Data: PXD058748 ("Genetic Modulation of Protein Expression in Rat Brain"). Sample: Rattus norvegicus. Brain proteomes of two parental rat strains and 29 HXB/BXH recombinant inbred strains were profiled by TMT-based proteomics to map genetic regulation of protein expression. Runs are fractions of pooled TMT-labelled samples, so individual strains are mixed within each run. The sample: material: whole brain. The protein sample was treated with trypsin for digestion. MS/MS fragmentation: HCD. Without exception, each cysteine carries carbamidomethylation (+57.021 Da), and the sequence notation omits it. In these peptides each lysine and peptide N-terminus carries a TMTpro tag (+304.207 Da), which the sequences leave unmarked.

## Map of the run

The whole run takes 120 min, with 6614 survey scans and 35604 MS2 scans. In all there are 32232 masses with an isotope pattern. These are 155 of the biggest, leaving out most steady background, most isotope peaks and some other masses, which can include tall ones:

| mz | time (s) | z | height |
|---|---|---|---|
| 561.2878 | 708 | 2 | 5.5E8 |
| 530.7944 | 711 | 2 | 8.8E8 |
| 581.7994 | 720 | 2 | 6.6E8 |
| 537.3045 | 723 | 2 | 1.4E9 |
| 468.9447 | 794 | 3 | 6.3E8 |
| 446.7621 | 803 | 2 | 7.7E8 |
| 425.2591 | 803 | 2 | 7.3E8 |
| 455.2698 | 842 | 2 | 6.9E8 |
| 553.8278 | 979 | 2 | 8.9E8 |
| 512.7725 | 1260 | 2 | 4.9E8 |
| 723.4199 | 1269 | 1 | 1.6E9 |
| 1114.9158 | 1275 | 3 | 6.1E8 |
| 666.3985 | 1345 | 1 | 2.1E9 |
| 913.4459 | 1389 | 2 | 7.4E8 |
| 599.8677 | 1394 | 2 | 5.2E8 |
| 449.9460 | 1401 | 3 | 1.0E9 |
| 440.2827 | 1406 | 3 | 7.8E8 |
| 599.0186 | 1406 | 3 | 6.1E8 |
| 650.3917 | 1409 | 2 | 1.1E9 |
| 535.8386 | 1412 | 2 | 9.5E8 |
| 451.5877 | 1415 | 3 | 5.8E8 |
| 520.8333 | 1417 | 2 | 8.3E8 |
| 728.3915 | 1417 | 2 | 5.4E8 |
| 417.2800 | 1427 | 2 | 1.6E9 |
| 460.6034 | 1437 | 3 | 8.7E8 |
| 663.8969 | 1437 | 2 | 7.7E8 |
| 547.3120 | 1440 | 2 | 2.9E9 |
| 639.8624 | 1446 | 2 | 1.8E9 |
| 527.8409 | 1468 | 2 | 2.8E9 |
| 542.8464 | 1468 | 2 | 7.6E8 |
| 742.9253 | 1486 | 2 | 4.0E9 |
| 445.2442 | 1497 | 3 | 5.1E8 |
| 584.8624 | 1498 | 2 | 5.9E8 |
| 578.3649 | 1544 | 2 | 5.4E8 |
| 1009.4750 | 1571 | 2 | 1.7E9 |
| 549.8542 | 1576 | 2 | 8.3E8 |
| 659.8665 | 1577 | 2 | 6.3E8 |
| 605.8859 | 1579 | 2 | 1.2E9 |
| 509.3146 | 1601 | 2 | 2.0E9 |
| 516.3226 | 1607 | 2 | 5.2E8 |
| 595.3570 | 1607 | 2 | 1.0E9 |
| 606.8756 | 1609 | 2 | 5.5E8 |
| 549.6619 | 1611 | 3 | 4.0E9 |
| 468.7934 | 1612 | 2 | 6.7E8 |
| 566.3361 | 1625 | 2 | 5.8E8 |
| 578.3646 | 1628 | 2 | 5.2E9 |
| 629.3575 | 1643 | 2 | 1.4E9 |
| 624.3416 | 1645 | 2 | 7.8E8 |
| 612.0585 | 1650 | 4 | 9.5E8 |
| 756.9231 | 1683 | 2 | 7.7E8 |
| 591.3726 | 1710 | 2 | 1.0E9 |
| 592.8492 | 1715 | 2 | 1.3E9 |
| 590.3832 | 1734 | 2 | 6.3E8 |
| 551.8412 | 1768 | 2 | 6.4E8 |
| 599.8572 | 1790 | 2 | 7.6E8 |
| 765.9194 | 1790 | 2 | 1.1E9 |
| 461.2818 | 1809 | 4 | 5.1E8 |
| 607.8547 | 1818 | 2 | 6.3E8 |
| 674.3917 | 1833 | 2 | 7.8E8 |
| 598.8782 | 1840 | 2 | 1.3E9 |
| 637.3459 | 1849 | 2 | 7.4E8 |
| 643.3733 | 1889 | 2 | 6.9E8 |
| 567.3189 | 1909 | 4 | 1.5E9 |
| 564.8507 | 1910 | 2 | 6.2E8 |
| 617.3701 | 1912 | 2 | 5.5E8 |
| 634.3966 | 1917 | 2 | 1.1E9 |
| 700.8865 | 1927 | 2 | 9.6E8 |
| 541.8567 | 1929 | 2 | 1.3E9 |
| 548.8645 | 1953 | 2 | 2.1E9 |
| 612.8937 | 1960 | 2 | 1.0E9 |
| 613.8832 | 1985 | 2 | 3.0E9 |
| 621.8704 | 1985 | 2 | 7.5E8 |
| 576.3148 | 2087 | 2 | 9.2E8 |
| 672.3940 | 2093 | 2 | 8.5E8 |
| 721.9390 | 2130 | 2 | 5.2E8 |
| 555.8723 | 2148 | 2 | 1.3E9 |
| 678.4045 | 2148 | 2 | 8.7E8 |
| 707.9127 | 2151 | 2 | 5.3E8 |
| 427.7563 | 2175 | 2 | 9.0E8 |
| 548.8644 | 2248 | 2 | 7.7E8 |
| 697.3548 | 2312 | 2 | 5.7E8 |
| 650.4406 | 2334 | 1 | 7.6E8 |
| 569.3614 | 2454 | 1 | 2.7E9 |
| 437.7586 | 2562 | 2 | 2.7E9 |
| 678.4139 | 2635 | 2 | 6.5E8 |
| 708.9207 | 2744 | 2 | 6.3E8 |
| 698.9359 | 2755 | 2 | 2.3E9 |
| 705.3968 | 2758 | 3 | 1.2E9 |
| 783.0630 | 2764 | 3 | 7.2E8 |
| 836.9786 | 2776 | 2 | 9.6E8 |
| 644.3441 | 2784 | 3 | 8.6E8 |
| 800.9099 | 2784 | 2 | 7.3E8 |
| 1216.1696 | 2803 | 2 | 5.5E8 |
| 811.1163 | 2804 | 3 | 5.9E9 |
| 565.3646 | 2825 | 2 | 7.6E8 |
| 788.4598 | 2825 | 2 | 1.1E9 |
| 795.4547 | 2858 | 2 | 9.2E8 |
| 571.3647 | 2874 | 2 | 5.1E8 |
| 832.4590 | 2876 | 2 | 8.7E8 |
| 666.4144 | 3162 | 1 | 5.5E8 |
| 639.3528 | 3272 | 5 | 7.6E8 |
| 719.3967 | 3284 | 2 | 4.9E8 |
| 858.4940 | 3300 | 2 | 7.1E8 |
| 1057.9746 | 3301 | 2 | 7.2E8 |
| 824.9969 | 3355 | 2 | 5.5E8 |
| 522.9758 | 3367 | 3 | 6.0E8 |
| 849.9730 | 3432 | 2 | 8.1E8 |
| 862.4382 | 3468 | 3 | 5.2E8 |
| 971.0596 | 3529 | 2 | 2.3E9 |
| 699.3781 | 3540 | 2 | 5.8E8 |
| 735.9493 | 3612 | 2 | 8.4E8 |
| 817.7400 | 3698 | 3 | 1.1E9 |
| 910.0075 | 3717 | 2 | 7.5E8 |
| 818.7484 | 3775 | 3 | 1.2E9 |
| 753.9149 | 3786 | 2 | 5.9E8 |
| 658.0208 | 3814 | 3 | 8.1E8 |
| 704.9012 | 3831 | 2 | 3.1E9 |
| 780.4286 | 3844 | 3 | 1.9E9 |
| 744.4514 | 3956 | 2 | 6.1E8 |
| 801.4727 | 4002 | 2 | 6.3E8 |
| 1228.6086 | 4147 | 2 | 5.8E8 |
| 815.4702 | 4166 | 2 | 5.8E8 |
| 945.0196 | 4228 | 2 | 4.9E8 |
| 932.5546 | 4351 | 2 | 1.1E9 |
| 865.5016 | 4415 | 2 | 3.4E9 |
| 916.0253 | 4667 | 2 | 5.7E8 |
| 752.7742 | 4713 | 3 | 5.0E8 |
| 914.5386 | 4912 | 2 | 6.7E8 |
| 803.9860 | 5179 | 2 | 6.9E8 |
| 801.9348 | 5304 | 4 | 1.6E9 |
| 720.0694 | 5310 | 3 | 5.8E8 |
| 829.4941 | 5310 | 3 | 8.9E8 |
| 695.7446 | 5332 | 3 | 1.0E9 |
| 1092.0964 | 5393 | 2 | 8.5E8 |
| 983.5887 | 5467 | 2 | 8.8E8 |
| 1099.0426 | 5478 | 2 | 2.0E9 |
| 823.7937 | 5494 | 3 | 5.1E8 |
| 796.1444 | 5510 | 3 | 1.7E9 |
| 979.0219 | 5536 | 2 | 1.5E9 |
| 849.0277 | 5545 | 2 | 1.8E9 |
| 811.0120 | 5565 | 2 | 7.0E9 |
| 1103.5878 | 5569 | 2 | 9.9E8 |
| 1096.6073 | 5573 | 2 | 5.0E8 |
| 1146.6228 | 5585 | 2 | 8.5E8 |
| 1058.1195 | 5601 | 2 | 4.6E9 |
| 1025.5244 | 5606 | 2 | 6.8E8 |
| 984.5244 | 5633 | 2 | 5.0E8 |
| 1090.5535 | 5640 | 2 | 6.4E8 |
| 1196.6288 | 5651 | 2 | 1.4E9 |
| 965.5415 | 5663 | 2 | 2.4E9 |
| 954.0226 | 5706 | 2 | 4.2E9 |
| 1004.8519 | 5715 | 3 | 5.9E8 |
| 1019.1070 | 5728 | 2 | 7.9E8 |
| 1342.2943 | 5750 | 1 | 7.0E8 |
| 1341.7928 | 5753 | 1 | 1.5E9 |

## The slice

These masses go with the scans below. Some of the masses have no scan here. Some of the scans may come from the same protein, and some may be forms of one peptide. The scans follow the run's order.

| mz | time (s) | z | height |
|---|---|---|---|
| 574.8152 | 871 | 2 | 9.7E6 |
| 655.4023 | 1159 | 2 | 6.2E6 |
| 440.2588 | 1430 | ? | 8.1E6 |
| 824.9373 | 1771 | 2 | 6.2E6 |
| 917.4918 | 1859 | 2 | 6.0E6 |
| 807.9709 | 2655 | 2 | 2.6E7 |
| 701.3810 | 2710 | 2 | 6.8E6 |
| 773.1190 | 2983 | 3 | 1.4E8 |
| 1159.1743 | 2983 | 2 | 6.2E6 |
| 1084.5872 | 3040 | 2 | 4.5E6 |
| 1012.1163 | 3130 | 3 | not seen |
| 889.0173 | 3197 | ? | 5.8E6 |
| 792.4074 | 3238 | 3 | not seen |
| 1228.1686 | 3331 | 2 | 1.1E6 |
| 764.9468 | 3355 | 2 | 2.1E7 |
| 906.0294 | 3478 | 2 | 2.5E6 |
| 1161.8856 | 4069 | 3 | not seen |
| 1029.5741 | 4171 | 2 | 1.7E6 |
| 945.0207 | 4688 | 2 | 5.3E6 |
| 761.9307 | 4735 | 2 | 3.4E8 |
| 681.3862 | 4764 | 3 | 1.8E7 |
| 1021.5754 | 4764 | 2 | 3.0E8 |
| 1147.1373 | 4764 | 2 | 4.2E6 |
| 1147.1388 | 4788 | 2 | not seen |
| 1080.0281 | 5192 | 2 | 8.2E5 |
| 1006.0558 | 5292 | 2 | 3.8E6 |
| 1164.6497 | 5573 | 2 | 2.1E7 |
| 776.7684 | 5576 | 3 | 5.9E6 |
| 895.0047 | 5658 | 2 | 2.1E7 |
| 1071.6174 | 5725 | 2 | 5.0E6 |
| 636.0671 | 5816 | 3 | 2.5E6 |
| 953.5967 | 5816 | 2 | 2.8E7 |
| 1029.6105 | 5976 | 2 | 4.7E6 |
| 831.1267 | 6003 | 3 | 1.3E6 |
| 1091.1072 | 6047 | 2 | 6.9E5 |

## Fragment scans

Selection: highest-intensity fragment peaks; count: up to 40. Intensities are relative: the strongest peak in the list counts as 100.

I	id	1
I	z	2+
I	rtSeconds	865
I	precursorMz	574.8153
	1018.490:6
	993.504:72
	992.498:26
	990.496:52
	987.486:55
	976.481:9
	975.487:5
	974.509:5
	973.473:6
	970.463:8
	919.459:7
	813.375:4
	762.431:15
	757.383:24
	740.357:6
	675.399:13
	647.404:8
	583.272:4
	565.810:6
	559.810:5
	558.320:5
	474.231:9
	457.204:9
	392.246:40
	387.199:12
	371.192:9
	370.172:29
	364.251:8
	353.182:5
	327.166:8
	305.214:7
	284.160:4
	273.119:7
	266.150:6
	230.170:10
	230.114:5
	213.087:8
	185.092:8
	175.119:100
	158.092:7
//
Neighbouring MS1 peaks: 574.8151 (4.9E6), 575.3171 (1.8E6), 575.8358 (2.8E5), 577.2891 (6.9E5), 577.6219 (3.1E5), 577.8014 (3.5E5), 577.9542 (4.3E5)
Ion assignments: 175.119: y1; 387.199: y3; 474.231: y4; 757.383: y7; 392.246: b1; 675.399: b4; 762.431: b5; 974.509: b7; 158.092: y1-NH3; 273.119: y2-NH3; 370.172: y3-NH3; 457.204: y4-NH3; 740.357: y7-NH3; 558.320: b3-H2O; 364.251: a1; 647.404: a4; 565.810: p-H2O^2; 185.092: internal-PS; 213.087: internal-PD; 266.150: internal-PSV-H2O; 284.160: internal-PSV; 371.192: internal-PSVS; 583.272: internal-PSVSPD; 305.214: tag ion
Candidate sequences:
1. SPSVSPDR, probability 95%

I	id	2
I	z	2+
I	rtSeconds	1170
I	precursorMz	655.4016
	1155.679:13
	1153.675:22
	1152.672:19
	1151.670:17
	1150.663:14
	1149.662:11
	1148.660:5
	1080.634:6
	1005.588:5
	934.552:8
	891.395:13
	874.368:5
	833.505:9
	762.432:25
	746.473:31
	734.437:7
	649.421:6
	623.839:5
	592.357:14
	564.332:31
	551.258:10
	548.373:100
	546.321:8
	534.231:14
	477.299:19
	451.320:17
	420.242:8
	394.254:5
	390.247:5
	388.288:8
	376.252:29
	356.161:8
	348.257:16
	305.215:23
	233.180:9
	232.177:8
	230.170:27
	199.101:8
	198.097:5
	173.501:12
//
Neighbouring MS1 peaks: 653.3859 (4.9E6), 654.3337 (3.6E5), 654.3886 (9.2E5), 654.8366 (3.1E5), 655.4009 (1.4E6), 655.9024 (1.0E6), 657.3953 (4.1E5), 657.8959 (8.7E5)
Ion assignments: 451.320: y1; 548.373: y2; 649.421: y3; 746.473: y4; 833.505: y5; 934.552: y6; 376.252: b1; 477.299: b2; 564.332: b3; 762.432: b5; 546.321: b3-H2O; 348.257: a1; 734.437: a5; 305.215: tag ion
Candidate sequences:
1. ATSPTPK, probability 99%

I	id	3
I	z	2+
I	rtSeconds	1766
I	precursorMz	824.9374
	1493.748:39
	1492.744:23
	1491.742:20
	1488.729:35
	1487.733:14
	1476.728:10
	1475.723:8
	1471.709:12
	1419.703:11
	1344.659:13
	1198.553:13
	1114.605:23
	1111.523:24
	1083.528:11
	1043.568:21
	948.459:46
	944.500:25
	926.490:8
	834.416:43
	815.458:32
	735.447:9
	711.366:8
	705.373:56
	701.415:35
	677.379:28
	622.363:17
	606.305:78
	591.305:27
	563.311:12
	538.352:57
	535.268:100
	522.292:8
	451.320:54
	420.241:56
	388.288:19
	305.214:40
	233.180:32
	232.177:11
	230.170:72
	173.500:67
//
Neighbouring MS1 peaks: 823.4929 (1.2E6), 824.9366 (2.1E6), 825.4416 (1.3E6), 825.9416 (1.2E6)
Ion assignments: 451.320: y1; 538.352: y2; 701.415: y3; 815.458: y4; 944.500: y5; 1043.568: y6; 522.292: y6^2; 1114.605: y7; 420.241: b1; 535.268: b2; 606.305: b3; 705.373: b4; 834.416: b5; 948.459: b6; 1111.523: b7; 1198.553: b8; 926.490: y5-H2O; 677.379: a4; 1083.528: a7; 305.214: tag ion
Candidate sequences:
1. DDAVENYSK, probability 99%

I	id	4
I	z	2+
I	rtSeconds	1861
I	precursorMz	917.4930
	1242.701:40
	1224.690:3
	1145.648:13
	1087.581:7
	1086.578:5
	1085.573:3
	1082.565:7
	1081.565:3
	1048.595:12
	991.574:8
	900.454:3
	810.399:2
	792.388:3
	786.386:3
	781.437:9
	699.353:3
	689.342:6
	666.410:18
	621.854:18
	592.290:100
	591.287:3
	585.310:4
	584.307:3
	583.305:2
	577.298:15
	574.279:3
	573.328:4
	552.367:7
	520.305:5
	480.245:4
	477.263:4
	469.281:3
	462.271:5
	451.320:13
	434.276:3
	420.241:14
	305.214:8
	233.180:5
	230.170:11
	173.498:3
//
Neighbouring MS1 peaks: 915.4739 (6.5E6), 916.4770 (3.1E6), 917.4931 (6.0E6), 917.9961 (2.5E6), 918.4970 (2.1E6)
Ion assignments: 451.320: y1; 552.367: y2; 666.410: y3; 781.437: y4; 991.574: y6; 1048.595: y7; 1145.648: y8; 573.328: y8^2; 1242.701: y9; 621.854: y9^2; 420.241: b1; 477.263: b2; 592.290: b3; 689.342: b4; 1224.690: y9-H2O; 574.279: b3-H2O; 462.271: internal-PPGPI; 480.245: internal-PGPID; 577.298: internal-PPGPID; 305.214: tag ion
Candidate sequences:
1. DGDPPGPIDNTK, probability 99%

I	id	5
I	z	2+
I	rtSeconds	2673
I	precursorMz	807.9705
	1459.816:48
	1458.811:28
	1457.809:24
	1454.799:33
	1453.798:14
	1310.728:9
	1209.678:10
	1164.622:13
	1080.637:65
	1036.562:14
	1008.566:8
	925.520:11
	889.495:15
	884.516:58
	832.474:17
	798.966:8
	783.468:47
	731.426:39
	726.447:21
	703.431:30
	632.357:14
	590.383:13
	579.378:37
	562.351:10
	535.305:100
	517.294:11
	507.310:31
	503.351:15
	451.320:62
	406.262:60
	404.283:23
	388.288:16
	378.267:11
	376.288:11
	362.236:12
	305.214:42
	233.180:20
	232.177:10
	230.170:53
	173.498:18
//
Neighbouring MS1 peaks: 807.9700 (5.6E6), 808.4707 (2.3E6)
Ion assignments: 451.320: y1; 579.378: y2; 726.447: y3; 783.468: y4; 884.516: y5; 1080.637: y7; 1209.678: y8; 406.262: b1; 535.305: b2; 632.357: b3; 731.426: b4; 832.474: b5; 889.495: b6; 1036.562: b7; 1164.622: b8; 562.351: y2-NH3; 517.294: b2-H2O; 378.267: a1; 507.310: a2; 703.431: a4; 1008.566: a7; 798.966: p-H2O^2; 305.214: tag ion
Candidate sequences:
1. TEPVTGFQK, probability 99%

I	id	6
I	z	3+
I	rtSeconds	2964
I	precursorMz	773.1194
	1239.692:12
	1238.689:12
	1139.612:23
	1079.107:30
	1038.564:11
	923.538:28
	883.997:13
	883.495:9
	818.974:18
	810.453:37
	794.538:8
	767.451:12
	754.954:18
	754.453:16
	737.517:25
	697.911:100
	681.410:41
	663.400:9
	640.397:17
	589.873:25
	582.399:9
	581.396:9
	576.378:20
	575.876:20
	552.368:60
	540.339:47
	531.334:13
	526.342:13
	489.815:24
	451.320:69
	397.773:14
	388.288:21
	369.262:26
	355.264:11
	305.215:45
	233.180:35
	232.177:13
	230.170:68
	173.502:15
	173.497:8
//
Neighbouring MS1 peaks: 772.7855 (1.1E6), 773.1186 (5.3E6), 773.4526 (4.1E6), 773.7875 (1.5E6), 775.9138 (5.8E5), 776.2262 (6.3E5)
Ion assignments: 451.320: y1; 552.368: y2; 681.410: y3; 810.453: y4; 923.538: y5; 1038.564: y6; 1139.612: y7; 1238.689: y8; 737.517: b1; 369.262: b1^2; 794.538: b2; 397.773: b2^2; 489.815: b4^2; 540.339: b5^2; 589.873: b6^2; 640.397: b7^2; 697.911: b8^2; 754.453: b9^2; 818.974: b10^2; 883.495: b11^2; 663.400: y3-H2O; 531.334: b5-H2O^2; 767.451: p-NH3^3; 305.215: tag ion; 754.954: b9^2 13C; 883.997: b11^2 13C; 1239.692: y8 13C
Candidate sequences:
1. KGPSTVTDLEETK, probability 99%

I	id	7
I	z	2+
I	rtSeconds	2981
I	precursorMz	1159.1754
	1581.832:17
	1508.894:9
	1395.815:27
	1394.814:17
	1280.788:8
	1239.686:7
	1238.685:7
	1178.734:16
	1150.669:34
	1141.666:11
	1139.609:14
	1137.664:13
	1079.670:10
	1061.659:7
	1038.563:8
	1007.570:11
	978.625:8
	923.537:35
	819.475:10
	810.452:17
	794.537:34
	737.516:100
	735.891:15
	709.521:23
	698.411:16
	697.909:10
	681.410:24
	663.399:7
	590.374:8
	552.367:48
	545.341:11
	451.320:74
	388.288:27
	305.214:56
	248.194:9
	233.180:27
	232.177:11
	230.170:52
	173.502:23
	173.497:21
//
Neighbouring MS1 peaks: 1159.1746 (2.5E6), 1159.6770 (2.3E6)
The same neutral mass as scan 6, in a different charge state and at about the same time. The peaks in common include scan 6's y1, y2, y3, y4, y5, y6, y7 and y8.
Ion assignments: 451.320: y1; 552.367: y2; 681.410: y3; 810.452: y4; 923.537: y5; 1038.563: y6; 1139.609: y7; 1238.685: y8; 737.516: b1; 794.537: b2; 978.625: b4; 1079.670: b5; 1178.734: b6; 1394.814: b8; 697.909: b8^2; 663.399: y3-H2O; 1061.659: b5-H2O; 709.521: a1; 1150.669: p-NH3^2; 305.214: tag ion; 698.411: b8^2 13C; 1239.686: y8 13C; 1395.815: b8 13C
Candidate sequences:
1. KGPSTVTDLEETK, probability 99%

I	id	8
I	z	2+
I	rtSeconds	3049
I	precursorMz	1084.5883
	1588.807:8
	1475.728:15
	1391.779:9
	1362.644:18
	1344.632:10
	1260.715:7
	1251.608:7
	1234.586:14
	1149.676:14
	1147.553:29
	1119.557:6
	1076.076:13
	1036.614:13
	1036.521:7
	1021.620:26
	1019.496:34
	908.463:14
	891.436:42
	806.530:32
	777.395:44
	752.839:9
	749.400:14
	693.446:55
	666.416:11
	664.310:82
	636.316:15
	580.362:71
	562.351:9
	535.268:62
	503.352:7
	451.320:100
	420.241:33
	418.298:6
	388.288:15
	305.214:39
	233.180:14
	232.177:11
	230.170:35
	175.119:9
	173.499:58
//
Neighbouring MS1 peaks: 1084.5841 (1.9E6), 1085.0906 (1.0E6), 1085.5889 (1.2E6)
Ion assignments: 451.320: y1; 580.362: y2; 693.446: y3; 806.530: y4; 1021.620: y6; 1149.676: y7; 1391.779: y9; 420.241: b1; 535.268: b2; 664.310: b3; 777.395: b4; 891.436: b5; 1019.496: b6; 1147.553: b7; 1234.586: b8; 1362.644: b9; 1475.728: b10; 1588.807: b11; 562.351: y2-H2O; 1260.715: y8-NH3; 1344.632: b9-H2O; 636.316: a3; 749.400: a4; 1119.557: a7; 1076.076: p-NH3^2; 305.214: tag ion
Candidate sequences:
1. DDEINQQSQLIEK, probability 99%

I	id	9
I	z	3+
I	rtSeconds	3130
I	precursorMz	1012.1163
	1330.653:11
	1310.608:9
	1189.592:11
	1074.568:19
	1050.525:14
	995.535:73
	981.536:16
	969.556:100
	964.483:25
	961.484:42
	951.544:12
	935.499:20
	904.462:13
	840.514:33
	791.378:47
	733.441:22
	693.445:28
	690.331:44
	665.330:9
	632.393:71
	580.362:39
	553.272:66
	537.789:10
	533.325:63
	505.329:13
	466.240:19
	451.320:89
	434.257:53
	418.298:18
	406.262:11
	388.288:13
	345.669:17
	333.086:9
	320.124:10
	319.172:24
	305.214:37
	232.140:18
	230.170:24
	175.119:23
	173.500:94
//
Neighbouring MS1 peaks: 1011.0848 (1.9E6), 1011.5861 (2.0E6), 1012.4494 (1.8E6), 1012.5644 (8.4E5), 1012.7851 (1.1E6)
Ion assignments: 175.119: y1; 232.140: y2; 319.172: y3; 466.240: y4; 553.272: y5; 690.331: y6; 345.669: y6^2; 791.378: y7; 904.462: y8; 961.484: y9; 1074.568: y10; 537.789: y10^2; 1189.592: y11; 434.257: b1; 533.325: b2; 632.393: b3; 733.441: b4; 935.499: b6; 1050.525: b7; 406.262: a1; 505.329: a2; 333.086: internal-DCG; 305.214: tag ion
Candidate sequences:
1. EVVTSDDGSDCGDGM(ox)DLGLTHSFSGR, probability 99%

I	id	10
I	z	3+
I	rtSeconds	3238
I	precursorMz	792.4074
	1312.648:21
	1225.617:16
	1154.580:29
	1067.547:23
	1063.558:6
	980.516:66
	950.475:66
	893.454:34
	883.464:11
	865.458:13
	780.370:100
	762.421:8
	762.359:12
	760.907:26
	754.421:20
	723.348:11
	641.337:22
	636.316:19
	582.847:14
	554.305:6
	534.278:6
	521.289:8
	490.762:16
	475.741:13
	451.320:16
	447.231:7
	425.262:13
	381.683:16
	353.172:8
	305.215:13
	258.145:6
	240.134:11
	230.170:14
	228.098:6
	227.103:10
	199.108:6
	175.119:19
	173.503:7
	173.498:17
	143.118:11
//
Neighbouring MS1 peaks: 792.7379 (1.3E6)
Ion assignments: 175.119: y1; 425.262: y3; 554.305: y4; 641.337: y5; 754.421: y6; 883.464: y7; 980.516: y8; 490.762: y8^2; 1067.547: y9; 534.278: y9^2; 1154.580: y10; 1225.617: y11; 1312.648: y12; 521.289: b2; 636.316: b3; 723.348: b4; 780.370: b5; 893.454: b6; 950.475: b7; 1063.558: b8; 865.458: y7-H2O; 762.359: b5-H2O; 199.108: internal-PE-CO; 227.103: internal-PE; 240.134: internal-SGI-H2O; 258.145: internal-SGI; 305.215: tag ion
Candidate sequences:
1. SEDSGIGLSASSPELSEHLR, probability 99%

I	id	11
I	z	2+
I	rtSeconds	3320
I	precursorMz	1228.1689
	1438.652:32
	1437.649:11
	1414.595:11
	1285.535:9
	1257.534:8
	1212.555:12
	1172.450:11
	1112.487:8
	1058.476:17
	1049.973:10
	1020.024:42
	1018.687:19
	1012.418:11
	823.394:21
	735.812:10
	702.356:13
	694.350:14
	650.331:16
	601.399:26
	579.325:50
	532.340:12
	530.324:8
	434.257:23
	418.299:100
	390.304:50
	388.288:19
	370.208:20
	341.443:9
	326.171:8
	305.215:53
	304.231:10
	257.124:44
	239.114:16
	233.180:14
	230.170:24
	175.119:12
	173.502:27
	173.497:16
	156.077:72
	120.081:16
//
Ion assignments: 175.119: y1; 579.325: y4; 694.350: y5; 823.394: y6; 1112.487: y9; 1437.649: y12; 418.299: b1; 1018.687: b4; 390.304: a1; 326.171: internal-PEV; 601.399: internal-PAK; 305.215: tag ion
Candidate sequences:
1. LPAKPEVSSDEDIQYR, probability 90%

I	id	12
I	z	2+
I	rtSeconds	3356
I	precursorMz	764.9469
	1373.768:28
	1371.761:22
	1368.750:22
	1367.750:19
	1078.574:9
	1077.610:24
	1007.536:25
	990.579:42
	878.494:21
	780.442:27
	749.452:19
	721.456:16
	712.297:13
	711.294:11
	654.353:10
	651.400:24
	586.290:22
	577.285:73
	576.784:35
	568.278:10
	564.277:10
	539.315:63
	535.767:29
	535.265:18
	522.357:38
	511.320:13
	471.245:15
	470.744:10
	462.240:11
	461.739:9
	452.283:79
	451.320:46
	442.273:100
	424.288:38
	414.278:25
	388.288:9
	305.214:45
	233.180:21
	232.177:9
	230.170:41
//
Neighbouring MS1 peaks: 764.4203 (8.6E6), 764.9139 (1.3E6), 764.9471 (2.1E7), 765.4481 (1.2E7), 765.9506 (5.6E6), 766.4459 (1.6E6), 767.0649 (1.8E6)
Ion assignments: 451.320: y1; 522.357: y2; 651.400: y3; 780.442: y4; 990.579: y6; 1077.610: y7; 452.283: b1; 539.315: b2; 749.452: b4; 878.494: b5; 1007.536: b6; 1078.574: b7; 424.288: a1; 511.320: a2; 721.456: a4; 305.214: tag ion
Candidate sequences:
1. FSPIEEAK, probability 99%

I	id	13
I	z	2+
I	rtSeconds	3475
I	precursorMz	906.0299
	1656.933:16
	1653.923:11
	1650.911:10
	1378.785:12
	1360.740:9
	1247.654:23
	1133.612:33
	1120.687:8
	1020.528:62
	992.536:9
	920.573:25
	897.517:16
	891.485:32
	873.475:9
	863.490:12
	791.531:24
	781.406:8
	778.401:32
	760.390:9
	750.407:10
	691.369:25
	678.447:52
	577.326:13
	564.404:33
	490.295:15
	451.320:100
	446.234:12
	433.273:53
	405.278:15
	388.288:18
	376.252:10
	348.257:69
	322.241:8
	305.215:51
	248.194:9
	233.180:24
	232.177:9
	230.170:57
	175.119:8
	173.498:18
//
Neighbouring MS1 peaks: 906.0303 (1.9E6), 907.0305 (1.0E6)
Ion assignments: 451.320: y1; 564.404: y2; 678.447: y3; 791.531: y4; 920.573: y5; 1120.687: y7; 1378.785: y10; 433.273: b1; 490.295: b2; 577.326: b3; 691.369: b4; 778.401: b5; 891.485: b6; 1020.528: b7; 1133.612: b8; 1247.654: b9; 1360.740: b10; 760.390: b5-H2O; 873.475: b6-H2O; 405.278: a1; 750.407: a5; 863.490: a6; 992.536: a7; 897.517: p-NH3^2; 305.215: tag ion
Candidate sequences:
1. QGSNSIEINIK, probability 99%

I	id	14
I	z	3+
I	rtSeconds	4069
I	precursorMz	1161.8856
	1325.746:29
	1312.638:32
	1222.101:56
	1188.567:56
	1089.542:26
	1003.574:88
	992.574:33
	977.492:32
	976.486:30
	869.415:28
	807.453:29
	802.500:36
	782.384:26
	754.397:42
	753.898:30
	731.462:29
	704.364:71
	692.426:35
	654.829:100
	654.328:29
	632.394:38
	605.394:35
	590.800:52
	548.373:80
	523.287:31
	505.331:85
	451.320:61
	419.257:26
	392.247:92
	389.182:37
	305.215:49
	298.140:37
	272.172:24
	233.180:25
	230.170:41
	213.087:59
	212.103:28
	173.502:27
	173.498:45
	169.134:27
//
Ion assignments: 272.172: y2; 976.486: y9; 1188.567: y11; 392.247: b1; 523.287: b2; 654.328: b3; 782.384: b4; 869.415: b5; 305.215: tag ion; 977.492: y9 13C
Candidate sequences:
1. SMMQSLSQNPDLAAQM(ox)QNPDTLSAMSNPR, probability 90%

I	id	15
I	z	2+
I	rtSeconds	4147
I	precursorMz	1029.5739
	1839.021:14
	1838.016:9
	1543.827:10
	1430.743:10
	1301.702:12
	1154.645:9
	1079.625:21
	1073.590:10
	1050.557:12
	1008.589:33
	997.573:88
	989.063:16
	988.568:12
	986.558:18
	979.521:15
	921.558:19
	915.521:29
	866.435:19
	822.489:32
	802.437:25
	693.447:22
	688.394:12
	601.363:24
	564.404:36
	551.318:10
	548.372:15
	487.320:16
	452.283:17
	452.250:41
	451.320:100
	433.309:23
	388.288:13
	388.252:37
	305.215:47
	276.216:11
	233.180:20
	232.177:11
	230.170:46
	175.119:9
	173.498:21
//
Ion assignments: 451.320: y1; 564.404: y2; 693.447: y3; 822.489: y4; 921.558: y5; 1008.589: y6; 1079.625: y7; 452.250: b1; 551.318: b2; 866.435: b5; 979.521: b6; 1050.557: b7; 433.309: y1-H2O; 688.394: y10-H2O^2; 487.320: b2-CH4SO; 601.363: b3-CH4SO; 802.437: b5-CH4SO; 915.521: b6-CH4SO; 986.558: b7-CH4SO; 1073.590: b8-CH4SO; 1301.702: b10-CH4SO; 1430.743: b11-CH4SO; 1543.827: b12-CH4SO; 997.573: p-CH4SO^2; 305.215: tag ion
Candidate sequences:
1. M(ox)VNSNLASVEELK, probability 99%

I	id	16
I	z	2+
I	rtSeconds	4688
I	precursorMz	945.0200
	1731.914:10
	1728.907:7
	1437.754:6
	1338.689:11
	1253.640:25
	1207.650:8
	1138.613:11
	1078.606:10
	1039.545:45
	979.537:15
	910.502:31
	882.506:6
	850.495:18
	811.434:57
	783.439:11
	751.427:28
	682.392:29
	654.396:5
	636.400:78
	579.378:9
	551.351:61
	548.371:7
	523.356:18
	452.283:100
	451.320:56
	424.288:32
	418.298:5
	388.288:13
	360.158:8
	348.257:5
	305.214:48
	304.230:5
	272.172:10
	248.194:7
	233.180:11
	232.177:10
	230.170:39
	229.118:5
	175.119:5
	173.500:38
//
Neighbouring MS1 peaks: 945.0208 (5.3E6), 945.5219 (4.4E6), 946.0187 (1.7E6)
Ion assignments: 451.320: y1; 579.378: y2; 636.400: y3; 751.427: y4; 850.495: y5; 979.537: y6; 1078.606: y7; 1207.650: y8; 1338.689: y9; 1437.754: y10; 452.283: b1; 551.351: b2; 682.392: b3; 811.434: b4; 910.502: b5; 1039.545: b6; 1138.613: b7; 1253.640: b8; 424.288: a1; 523.356: a2; 654.396: a3; 783.439: a4; 882.506: a5; 229.118: internal-EV; 360.158: internal-VME; 305.214: tag ion
Candidate sequences:
1. FVMEVEVDGQK, probability 99%

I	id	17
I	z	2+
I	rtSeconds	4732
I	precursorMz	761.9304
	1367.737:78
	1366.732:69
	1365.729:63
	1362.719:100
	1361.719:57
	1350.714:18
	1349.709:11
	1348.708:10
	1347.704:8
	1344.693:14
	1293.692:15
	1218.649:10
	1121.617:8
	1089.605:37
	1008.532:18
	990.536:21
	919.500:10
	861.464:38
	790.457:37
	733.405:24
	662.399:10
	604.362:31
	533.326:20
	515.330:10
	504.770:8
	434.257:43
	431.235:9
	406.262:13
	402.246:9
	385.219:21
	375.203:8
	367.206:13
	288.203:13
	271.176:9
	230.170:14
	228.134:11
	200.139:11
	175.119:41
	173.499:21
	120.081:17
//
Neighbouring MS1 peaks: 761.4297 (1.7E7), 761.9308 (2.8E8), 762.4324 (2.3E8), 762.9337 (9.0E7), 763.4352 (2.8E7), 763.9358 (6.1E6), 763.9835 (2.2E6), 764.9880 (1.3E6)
Ion assignments: 175.119: y1; 288.203: y2; 402.246: y3; 515.330: y4; 662.399: y5; 790.457: y6; 919.500: y7; 990.536: y8; 1089.605: y9; 434.257: b1; 533.326: b2; 604.362: b3; 733.405: b4; 861.464: b5; 1008.532: b6; 1121.617: b7; 271.176: y2-NH3; 385.219: y3-NH3; 406.262: a1; 200.139: internal-LN-CO; 228.134: internal-LN; 375.203: internal-FLN; 120.081: immonium F
Candidate sequences:
1. EVAEQFLNIR, probability 99%

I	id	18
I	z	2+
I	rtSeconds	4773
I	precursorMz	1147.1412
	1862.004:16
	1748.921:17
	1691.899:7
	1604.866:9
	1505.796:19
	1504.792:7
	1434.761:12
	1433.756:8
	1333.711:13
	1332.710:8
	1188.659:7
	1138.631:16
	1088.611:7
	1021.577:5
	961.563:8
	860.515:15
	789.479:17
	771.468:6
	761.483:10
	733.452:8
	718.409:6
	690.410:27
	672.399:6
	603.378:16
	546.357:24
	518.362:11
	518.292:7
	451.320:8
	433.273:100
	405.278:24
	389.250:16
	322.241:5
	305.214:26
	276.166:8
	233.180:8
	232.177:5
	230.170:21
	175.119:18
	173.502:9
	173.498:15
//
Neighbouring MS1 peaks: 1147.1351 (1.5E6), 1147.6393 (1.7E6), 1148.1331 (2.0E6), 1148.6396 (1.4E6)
Ion assignments: 175.119: y1; 276.166: y2; 389.250: y3; 518.292: y4; 718.409: y6; 1188.659: y10; 1332.710: y12; 1433.756: y13; 1504.792: y14; 433.273: b1; 546.357: b2; 603.378: b3; 690.410: b4; 789.479: b5; 860.515: b6; 961.563: b7; 672.399: b4-H2O; 771.468: b5-H2O; 405.278: a1; 518.362: a2; 761.483: a5; 1138.631: p-NH3^2; 305.214: tag ion; 1434.761: y13 13C
Candidate sequences:
1. QLGSVATGSTLQQSLELTR, probability 99%

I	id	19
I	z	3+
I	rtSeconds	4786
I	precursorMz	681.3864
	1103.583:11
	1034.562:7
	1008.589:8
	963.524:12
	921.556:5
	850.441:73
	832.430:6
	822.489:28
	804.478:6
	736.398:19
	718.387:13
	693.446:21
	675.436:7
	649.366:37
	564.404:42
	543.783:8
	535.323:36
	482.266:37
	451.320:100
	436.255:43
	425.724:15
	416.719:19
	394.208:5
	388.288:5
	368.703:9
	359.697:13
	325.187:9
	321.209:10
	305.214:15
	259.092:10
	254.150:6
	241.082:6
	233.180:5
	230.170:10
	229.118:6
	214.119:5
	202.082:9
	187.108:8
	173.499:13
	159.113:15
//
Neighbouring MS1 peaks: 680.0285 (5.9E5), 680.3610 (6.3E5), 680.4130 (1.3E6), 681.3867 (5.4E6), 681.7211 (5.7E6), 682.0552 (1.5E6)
Against scan 15, the neutral mass is about 16.00 Da lighter. Shared peaks include scan 15's y1, y2, y3, y4, y5 and y6. Moved by the same mass: that scan's b1 to 436.255, b2 to 535.323, b5 to 850.441, b6 to 963.524, b7 to 1034.562.
Ion assignments: 451.320: y1; 564.404: y2; 693.446: y3; 822.489: y4; 921.556: y5; 1008.589: y6; 436.255: b1; 535.323: b2; 649.366: b3; 736.398: b4; 850.441: b5; 963.524: b6; 1034.562: b7; 675.436: y3-H2O; 804.478: y4-H2O; 718.387: b4-H2O; 832.430: b5-H2O; 1103.583: b8-H2O; 159.113: internal-SV-CO; 187.108: internal-SV; 202.082: internal-NS; 214.119: internal-VN; 229.118: internal-VE; 241.082: internal-EE-H2O; 259.092: internal-EE; 305.214: tag ion
Candidate sequences:
1. MVNSNLASVEELK, probability 99%

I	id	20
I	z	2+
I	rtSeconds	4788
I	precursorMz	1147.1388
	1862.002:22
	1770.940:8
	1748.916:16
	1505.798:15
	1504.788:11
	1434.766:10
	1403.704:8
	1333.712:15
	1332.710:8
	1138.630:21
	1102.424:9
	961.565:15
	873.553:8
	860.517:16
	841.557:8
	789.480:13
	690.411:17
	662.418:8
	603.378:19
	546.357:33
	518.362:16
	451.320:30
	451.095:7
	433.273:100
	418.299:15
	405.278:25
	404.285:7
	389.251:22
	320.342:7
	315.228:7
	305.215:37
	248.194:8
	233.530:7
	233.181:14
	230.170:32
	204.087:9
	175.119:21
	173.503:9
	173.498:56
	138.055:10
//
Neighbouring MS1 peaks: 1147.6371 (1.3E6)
Same precursor as scan 18 and at about the same time. The peaks in common include scan 18's b4, b5, b6, b7, y1, y3, y12 and y14.
Ion assignments: 175.119: y1; 389.251: y3; 1332.710: y12; 1504.788: y14; 433.273: b1; 546.357: b2; 603.378: b3; 690.411: b4; 789.480: b5; 860.517: b6; 961.565: b7; 405.278: a1; 518.362: a2; 662.418: a4; 1138.630: p-NH3^2; 305.215: tag ion; 1505.798: y14 13C
Candidate sequences:
1. QLGSVATGSTLQQSLELTR, probability 99%

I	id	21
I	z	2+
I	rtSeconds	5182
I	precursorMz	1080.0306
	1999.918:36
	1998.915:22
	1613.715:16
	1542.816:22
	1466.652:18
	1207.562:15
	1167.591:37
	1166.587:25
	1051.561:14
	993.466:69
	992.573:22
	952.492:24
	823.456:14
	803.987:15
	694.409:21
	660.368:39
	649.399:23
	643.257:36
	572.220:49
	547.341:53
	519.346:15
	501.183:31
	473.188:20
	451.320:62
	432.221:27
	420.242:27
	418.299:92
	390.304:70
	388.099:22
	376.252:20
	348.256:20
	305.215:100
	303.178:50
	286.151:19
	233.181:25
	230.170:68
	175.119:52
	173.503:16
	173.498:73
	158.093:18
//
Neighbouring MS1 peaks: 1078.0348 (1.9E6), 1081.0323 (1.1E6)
Ion assignments: 175.119: y1; 303.178: y2; 432.221: y3; 993.466: y8; 1207.562: y10; 418.299: b1; 547.341: b2; 694.409: b3; 823.456: b4; 952.492: b5; 1051.561: b6; 1166.587: b7; 158.093: y1-NH3; 286.151: y2-NH3; 390.304: a1; 519.346: a2; 473.188: internal-EEVD; 305.215: tag ion
Candidate sequences:
1. IEFEEVDITMSEEQR, probability 99%

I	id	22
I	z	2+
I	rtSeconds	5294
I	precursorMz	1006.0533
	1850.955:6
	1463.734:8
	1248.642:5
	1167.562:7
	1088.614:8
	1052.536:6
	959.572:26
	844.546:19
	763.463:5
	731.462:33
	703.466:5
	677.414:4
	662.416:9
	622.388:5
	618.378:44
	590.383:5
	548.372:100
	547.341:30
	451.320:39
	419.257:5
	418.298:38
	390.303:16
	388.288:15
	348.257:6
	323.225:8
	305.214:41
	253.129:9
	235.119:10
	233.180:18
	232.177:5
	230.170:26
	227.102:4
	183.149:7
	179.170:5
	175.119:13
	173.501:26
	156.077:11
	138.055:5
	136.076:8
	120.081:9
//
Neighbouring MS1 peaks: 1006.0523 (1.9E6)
Ion assignments: 451.320: y1; 548.372: y2; 662.416: y3; 763.463: y4; 1052.536: y6; 1167.562: y7; 418.298: b1; 547.341: b2; 618.378: b3; 731.462: b4; 844.546: b5; 959.572: b6; 1088.614: b7; 1248.642: b8; 1463.734: b10; 390.303: a1; 590.383: a3; 703.466: a4; 305.214: tag ion
Candidate sequences:
1. LEALLDECTNPK, probability 99%

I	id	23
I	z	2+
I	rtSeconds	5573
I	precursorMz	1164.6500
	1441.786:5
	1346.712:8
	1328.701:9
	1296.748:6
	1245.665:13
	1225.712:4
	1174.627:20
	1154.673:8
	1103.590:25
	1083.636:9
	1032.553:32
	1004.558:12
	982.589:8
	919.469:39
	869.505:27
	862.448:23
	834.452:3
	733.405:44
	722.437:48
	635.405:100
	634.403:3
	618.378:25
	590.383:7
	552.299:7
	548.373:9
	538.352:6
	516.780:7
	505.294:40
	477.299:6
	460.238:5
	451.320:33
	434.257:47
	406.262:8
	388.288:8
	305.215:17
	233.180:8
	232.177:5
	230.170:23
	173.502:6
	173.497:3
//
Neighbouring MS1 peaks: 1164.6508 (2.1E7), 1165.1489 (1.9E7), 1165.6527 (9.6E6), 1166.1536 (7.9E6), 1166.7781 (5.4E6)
Ion assignments: 451.320: y1; 538.352: y2; 635.405: y3; 722.437: y4; 869.505: y5; 982.589: y6; 1083.636: y7; 1154.673: y8; 1225.712: y9; 1296.748: y10; 434.257: b1; 505.294: b2; 618.378: b3; 733.405: b4; 862.448: b5; 919.469: b6; 1032.553: b7; 1103.590: b8; 1174.627: b9; 1245.665: b10; 1346.712: b11; 1328.701: b11-H2O; 1441.786: b12-H2O; 406.262: a1; 477.299: a2; 590.383: a3; 834.452: a5; 1004.558: a7; 305.215: tag ion
Candidate sequences:
1. EAIDEGIAAATIFSPSK, probability 99%

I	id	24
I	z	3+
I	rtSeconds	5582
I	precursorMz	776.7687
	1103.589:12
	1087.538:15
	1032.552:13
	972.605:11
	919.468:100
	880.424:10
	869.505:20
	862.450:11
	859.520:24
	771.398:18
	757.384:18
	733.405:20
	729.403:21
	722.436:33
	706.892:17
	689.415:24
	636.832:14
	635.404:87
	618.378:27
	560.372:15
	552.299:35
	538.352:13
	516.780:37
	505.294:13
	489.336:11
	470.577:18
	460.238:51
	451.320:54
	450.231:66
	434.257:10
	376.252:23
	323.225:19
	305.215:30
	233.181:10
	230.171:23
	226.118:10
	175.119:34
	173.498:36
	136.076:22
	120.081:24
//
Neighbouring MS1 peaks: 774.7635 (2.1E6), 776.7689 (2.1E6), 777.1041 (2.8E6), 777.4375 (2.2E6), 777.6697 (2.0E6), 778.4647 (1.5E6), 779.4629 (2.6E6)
The same neutral mass as scan 23, in a different charge state and at about the same time. The peaks in common include that scan's b6, b7, b8, y1, y2, y3, y4 and y5.
Ion assignments: 451.320: y1; 538.352: y2; 635.404: y3; 722.436: y4; 869.505: y5; 434.257: b1; 505.294: b2; 618.378: b3; 733.405: b4; 862.450: b5; 919.468: b6; 1032.552: b7; 1103.589: b8; 120.081: immonium F; 305.215: tag ion
Candidate sequences:
1. EAIDEGIAAATIFSPSK, probability 99%

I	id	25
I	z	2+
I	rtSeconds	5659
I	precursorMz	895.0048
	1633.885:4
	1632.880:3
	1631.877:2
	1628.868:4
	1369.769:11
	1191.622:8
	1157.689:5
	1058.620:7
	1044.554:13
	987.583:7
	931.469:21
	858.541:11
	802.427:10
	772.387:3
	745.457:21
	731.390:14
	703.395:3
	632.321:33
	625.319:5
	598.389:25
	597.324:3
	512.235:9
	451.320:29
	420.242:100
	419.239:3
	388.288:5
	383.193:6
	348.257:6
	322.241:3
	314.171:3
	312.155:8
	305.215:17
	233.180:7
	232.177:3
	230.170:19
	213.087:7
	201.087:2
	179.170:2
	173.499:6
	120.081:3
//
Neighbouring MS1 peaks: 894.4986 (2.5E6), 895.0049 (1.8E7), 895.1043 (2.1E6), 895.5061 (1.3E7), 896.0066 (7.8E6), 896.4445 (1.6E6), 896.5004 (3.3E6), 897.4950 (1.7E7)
Ion assignments: 451.320: y1; 598.389: y2; 745.457: y3; 858.541: y4; 987.583: y5; 1058.620: y6; 1157.689: y7; 1369.769: y9; 420.242: b1; 632.321: b3; 731.390: b4; 802.427: b5; 931.469: b6; 1044.554: b7; 1191.622: b8; 703.395: a4; 201.087: internal-AE; 213.087: internal-PD; 312.155: internal-PDV; 314.171: internal-AEL; 383.193: internal-PDVA; 512.235: internal-PDVAE; 625.319: internal-PDVAEL; 120.081: immonium F; 305.215: tag ion
Candidate sequences:
1. DPDVAELFFK, probability 99%

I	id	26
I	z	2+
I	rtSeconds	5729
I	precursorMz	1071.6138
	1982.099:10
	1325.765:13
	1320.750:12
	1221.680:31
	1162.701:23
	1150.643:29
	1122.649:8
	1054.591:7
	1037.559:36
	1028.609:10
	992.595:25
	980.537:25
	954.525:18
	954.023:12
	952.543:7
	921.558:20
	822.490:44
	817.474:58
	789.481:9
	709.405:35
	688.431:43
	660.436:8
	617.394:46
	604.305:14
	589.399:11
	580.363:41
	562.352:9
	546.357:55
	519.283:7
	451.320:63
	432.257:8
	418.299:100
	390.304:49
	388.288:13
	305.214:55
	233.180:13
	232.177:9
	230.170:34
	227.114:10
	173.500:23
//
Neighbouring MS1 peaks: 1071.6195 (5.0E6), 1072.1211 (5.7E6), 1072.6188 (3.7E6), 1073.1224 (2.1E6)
Ion assignments: 451.320: y1; 580.363: y2; 709.405: y3; 822.490: y4; 921.558: y5; 992.595: y6; 1162.701: y8; 1325.765: y9; 418.299: b1; 546.357: b2; 617.394: b3; 688.431: b4; 817.474: b5; 980.537: b6; 1037.559: b7; 1150.643: b8; 1221.680: b9; 1320.750: b10; 562.352: y2-H2O; 390.304: a1; 589.399: a3; 660.436: a4; 789.481: a5; 952.543: a6; 1122.649: a8; 305.214: tag ion
Candidate sequences:
1. IQAAEYGLAVLEEK, probability 99%

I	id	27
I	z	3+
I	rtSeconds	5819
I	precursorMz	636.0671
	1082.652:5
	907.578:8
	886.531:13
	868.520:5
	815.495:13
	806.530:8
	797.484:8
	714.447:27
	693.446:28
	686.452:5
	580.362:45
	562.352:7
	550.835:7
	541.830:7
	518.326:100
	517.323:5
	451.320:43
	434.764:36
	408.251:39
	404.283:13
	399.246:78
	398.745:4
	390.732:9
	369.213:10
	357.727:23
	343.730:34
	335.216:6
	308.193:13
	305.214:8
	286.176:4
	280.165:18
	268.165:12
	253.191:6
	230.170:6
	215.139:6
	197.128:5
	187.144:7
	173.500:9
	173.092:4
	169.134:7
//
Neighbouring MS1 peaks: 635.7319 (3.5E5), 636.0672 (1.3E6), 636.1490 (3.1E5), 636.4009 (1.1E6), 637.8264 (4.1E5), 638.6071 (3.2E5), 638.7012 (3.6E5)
Ion assignments: 451.320: y1; 580.362: y2; 693.446: y3; 806.530: y4; 907.578: y5; 404.283: b1; 518.326: b2; 714.447: b4; 815.495: b5; 886.531: b6; 562.352: y2-H2O; 797.484: b5-H2O; 868.520: b6-H2O; 1082.652: b8-H2O; 686.452: a4; 169.134: internal-PV-CO; 173.092: internal-TA; 187.144: internal-LT-CO; 197.128: internal-PV; 215.139: internal-LT; 268.165: internal-TAL-H2O; 286.176: internal-TAL; 369.213: internal-PVTA; 305.214: tag ion
Candidate sequences:
1. VNPVTALTLLEK, probability 99%

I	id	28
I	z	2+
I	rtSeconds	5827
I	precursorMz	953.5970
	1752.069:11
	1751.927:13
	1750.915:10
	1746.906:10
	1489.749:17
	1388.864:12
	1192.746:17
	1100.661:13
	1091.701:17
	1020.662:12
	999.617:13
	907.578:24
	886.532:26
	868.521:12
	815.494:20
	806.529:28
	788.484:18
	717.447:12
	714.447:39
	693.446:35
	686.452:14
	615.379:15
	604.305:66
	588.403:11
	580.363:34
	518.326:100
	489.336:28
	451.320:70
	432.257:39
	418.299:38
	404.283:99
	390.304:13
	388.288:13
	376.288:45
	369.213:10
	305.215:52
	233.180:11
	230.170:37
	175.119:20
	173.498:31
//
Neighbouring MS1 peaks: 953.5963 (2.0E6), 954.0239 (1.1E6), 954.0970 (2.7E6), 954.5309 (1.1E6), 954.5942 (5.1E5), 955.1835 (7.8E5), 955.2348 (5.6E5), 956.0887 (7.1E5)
The same neutral mass as scan 27, in a different charge state and at about the same time. The peaks in common include that scan's b4, b5, b6, y1, y2, y3, y4 and y5.
Ion assignments: 451.320: y1; 580.363: y2; 693.446: y3; 806.529: y4; 907.578: y5; 1020.662: y6; 1091.701: y7; 1192.746: y8; 1388.864: y10; 404.283: b1; 518.326: b2; 615.379: b3; 714.447: b4; 815.494: b5; 886.532: b6; 999.617: b7; 1100.661: b8; 868.521: b6-H2O; 376.288: a1; 686.452: a4; 369.213: internal-PVTA; 305.215: tag ion
Candidate sequences:
1. VNPVTALTLLEK, probability 99%
Likely also present: LAVEALSSLDGDLSGR (2+), giving 175.119: y1; 432.257: y4; 489.336: b2; 588.403: b3; 604.305: y6; 717.447: b4; 788.484: b5; 1489.749: y15

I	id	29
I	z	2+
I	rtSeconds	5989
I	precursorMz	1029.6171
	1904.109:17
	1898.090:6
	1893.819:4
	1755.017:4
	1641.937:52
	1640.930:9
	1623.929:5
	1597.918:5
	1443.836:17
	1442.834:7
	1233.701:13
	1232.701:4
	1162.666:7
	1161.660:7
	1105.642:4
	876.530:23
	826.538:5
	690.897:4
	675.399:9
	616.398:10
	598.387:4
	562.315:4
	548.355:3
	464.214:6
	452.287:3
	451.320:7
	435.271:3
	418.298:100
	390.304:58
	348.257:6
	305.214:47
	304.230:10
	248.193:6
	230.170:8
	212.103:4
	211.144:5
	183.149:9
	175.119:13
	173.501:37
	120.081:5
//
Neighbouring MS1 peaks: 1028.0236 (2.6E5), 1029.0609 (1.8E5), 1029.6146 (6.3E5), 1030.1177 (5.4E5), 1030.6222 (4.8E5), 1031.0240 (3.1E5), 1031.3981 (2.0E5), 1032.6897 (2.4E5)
Ion assignments: 175.119: y1; 435.271: y3; 548.355: y4; 876.530: y7; 1161.660: y10; 1232.701: y11; 1442.834: y13; 1640.930: y15; 418.298: b1; 616.398: b3; 826.538: b5; 598.387: b3-H2O; 390.304: a1; 183.149: internal-PI-CO; 211.144: internal-PI; 452.287: internal-PIAGL; 120.081: immonium F; 305.214: tag ion; 1162.666: y10 13C
Candidate sequences:
1. LPTPIAGLDNTILFLR, probability 99%

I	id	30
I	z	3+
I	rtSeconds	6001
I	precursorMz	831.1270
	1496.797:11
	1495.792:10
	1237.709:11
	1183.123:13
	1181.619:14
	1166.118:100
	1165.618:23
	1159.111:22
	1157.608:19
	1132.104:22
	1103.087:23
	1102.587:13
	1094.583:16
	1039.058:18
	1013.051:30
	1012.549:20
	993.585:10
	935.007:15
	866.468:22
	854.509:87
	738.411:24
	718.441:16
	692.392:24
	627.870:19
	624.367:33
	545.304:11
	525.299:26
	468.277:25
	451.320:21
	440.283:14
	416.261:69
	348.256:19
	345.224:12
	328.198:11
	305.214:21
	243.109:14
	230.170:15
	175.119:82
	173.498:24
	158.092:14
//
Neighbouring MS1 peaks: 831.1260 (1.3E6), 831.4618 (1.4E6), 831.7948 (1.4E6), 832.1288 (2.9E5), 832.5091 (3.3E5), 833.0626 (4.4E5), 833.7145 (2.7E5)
Ion assignments: 175.119: y1; 345.224: y3; 416.261: y4; 545.304: y5; 854.509: y8; 627.870: y11^2; 692.392: y12^2; 1012.549: y18^2; 468.277: b1; 525.299: b2; 624.367: b3; 738.411: b4; 866.468: b5; 1102.587: b17^2; 158.092: y1-NH3; 328.198: y3-NH3; 993.585: y9-NH3; 1237.709: y11-NH3; 1495.792: y13-NH3; 440.283: a1; 243.109: internal-NQ; 305.214: tag ion; 1013.051: y18^2 13C; 1103.087: b17^2 13C; 1496.797: y13-NH3 13C
Candidate sequences:
1. YGVNQLEEMLRPLVEAGLR, probability 99%

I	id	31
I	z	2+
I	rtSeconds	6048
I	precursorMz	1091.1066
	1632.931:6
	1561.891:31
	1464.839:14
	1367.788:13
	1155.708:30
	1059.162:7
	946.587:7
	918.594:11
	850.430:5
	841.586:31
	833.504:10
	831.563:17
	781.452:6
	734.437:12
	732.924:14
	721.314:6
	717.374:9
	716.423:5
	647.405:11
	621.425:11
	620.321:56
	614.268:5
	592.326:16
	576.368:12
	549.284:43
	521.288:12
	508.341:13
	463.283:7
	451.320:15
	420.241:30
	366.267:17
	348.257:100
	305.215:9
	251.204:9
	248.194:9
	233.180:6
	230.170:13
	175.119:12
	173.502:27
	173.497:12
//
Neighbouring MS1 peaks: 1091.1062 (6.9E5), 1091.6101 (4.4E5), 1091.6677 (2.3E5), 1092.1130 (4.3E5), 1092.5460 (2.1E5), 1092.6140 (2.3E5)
Ion assignments: 175.119: y1; 841.586: y7; 1155.708: y10; 1367.788: y12; 1464.839: y13; 732.924: y13^2; 1561.891: y14; 781.452: y14^2; 1632.931: y15; 420.241: b1; 549.284: b2; 620.321: b3; 717.374: b4; 521.288: a2; 592.326: a3; 305.215: tag ion
Candidate sequences:
1. DEAPPPDAQDLITLLLR, probability 99%
Likely also present: SALASVIM(ox)GLSPILGK (2+), giving 451.320: y1; 463.283: b2; 508.341: y2; 576.368: b3; 621.425: y3; 647.405: b4; 734.437: b5; 831.563: y5; 833.504: b6; 918.594: y6; 946.587: b7

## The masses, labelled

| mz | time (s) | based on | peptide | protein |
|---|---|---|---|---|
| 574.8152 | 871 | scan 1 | SPSVSPDR | Bsn |
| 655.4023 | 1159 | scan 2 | ATSPTPK | Bsn |
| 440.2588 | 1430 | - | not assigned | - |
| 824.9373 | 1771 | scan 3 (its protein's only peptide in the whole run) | DDAVENYSK | Strbp (rests on one peptide) |
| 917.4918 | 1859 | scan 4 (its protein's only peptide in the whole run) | DGDPPGPIDNTK | Usp33 (rests on one peptide) |
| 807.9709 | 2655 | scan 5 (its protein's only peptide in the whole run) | TEPVTGFQK | Dbt (rests on one peptide) |
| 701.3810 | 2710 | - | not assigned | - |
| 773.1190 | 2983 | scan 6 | KGPSTVTDLEETK | Ap2a2 |
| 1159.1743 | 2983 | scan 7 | KGPSTVTDLEETK | Ap2a2 |
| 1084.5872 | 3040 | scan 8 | DDEINQQSQLIEK | Kif5a |
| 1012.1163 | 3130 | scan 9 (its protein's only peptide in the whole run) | EVVTSDDGSDCGDGM(ox)DLGLTHSFSGR | Fga (rests on one peptide) |
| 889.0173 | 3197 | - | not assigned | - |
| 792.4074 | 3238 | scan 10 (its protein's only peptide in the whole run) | SEDSGIGLSASSPELSEHLR | Dop1b (rests on one peptide) |
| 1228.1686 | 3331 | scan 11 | LPAKPEVSSDEDIQYR | Hadha |
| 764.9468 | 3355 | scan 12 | FSPIEEAK | Bsn |
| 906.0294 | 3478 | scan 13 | QGSNSIEINIK | Limch1 |
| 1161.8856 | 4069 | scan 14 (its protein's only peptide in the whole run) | SMMQSLSQNPDLAAQM(ox)QNPDTLSAMSNPR | Ubqln1 (rests on one peptide) |
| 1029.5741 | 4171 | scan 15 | M(ox)VNSNLASVEELK | Pdha1 |
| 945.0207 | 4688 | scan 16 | FVMEVEVDGQK | Ilf3 (or a close relative) |
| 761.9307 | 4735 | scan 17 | EVAEQFLNIR | Uqcrc2 |
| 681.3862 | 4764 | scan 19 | MVNSNLASVEELK | Pdha1 |
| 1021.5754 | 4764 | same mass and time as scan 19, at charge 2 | MVNSNLASVEELK | Pdha1 |
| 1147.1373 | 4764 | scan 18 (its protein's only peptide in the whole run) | QLGSVATGSTLQQSLELTR | Tubgcp2 (rests on one peptide) |
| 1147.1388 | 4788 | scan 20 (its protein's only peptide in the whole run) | QLGSVATGSTLQQSLELTR | Tubgcp2 (rests on one peptide) |
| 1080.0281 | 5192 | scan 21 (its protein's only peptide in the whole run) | IEFEEVDITMSEEQR | Sh3bgrl2 (rests on one peptide) |
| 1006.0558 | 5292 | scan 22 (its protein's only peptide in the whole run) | LEALLDECTNPK | Dipk2a (rests on one peptide) |
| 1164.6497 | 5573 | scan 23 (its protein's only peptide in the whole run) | EAIDEGIAAATIFSPSK | Nt5c1a (rests on one peptide) |
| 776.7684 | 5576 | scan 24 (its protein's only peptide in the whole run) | EAIDEGIAAATIFSPSK | Nt5c1a (rests on one peptide) |
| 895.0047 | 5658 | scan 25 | DPDVAELFFK | Taok2 |
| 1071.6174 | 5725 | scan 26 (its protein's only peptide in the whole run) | IQAAEYGLAVLEEK | Bicd2 (rests on one peptide) |
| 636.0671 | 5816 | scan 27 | VNPVTALTLLEK | Exoc6b |
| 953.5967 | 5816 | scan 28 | VNPVTALTLLEK | Exoc6b |
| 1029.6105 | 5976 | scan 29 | LPTPIAGLDNTILFLR | Limch1 |
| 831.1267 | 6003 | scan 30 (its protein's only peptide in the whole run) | YGVNQLEEMLRPLVEAGLR | Alad (rests on one peptide) |
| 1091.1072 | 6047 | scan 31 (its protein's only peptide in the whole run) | DEAPPPDAQDLITLLLR | Mast4 (rests on one peptide) |

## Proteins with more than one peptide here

- Scans 1, 2 and 12: 3 peptides of Protein bassoon (Bsn, O88778). These scans cover residues 88-94, 138-145 and 3367-3374 of its 3938 residues.
- Scans 13 and 29: 2 peptides of LIM and calponin homology domains 1 (Limch1, A0A8I5XVC5). These scans cover residues 72-87 and 1059-1069 of its 1561 residues.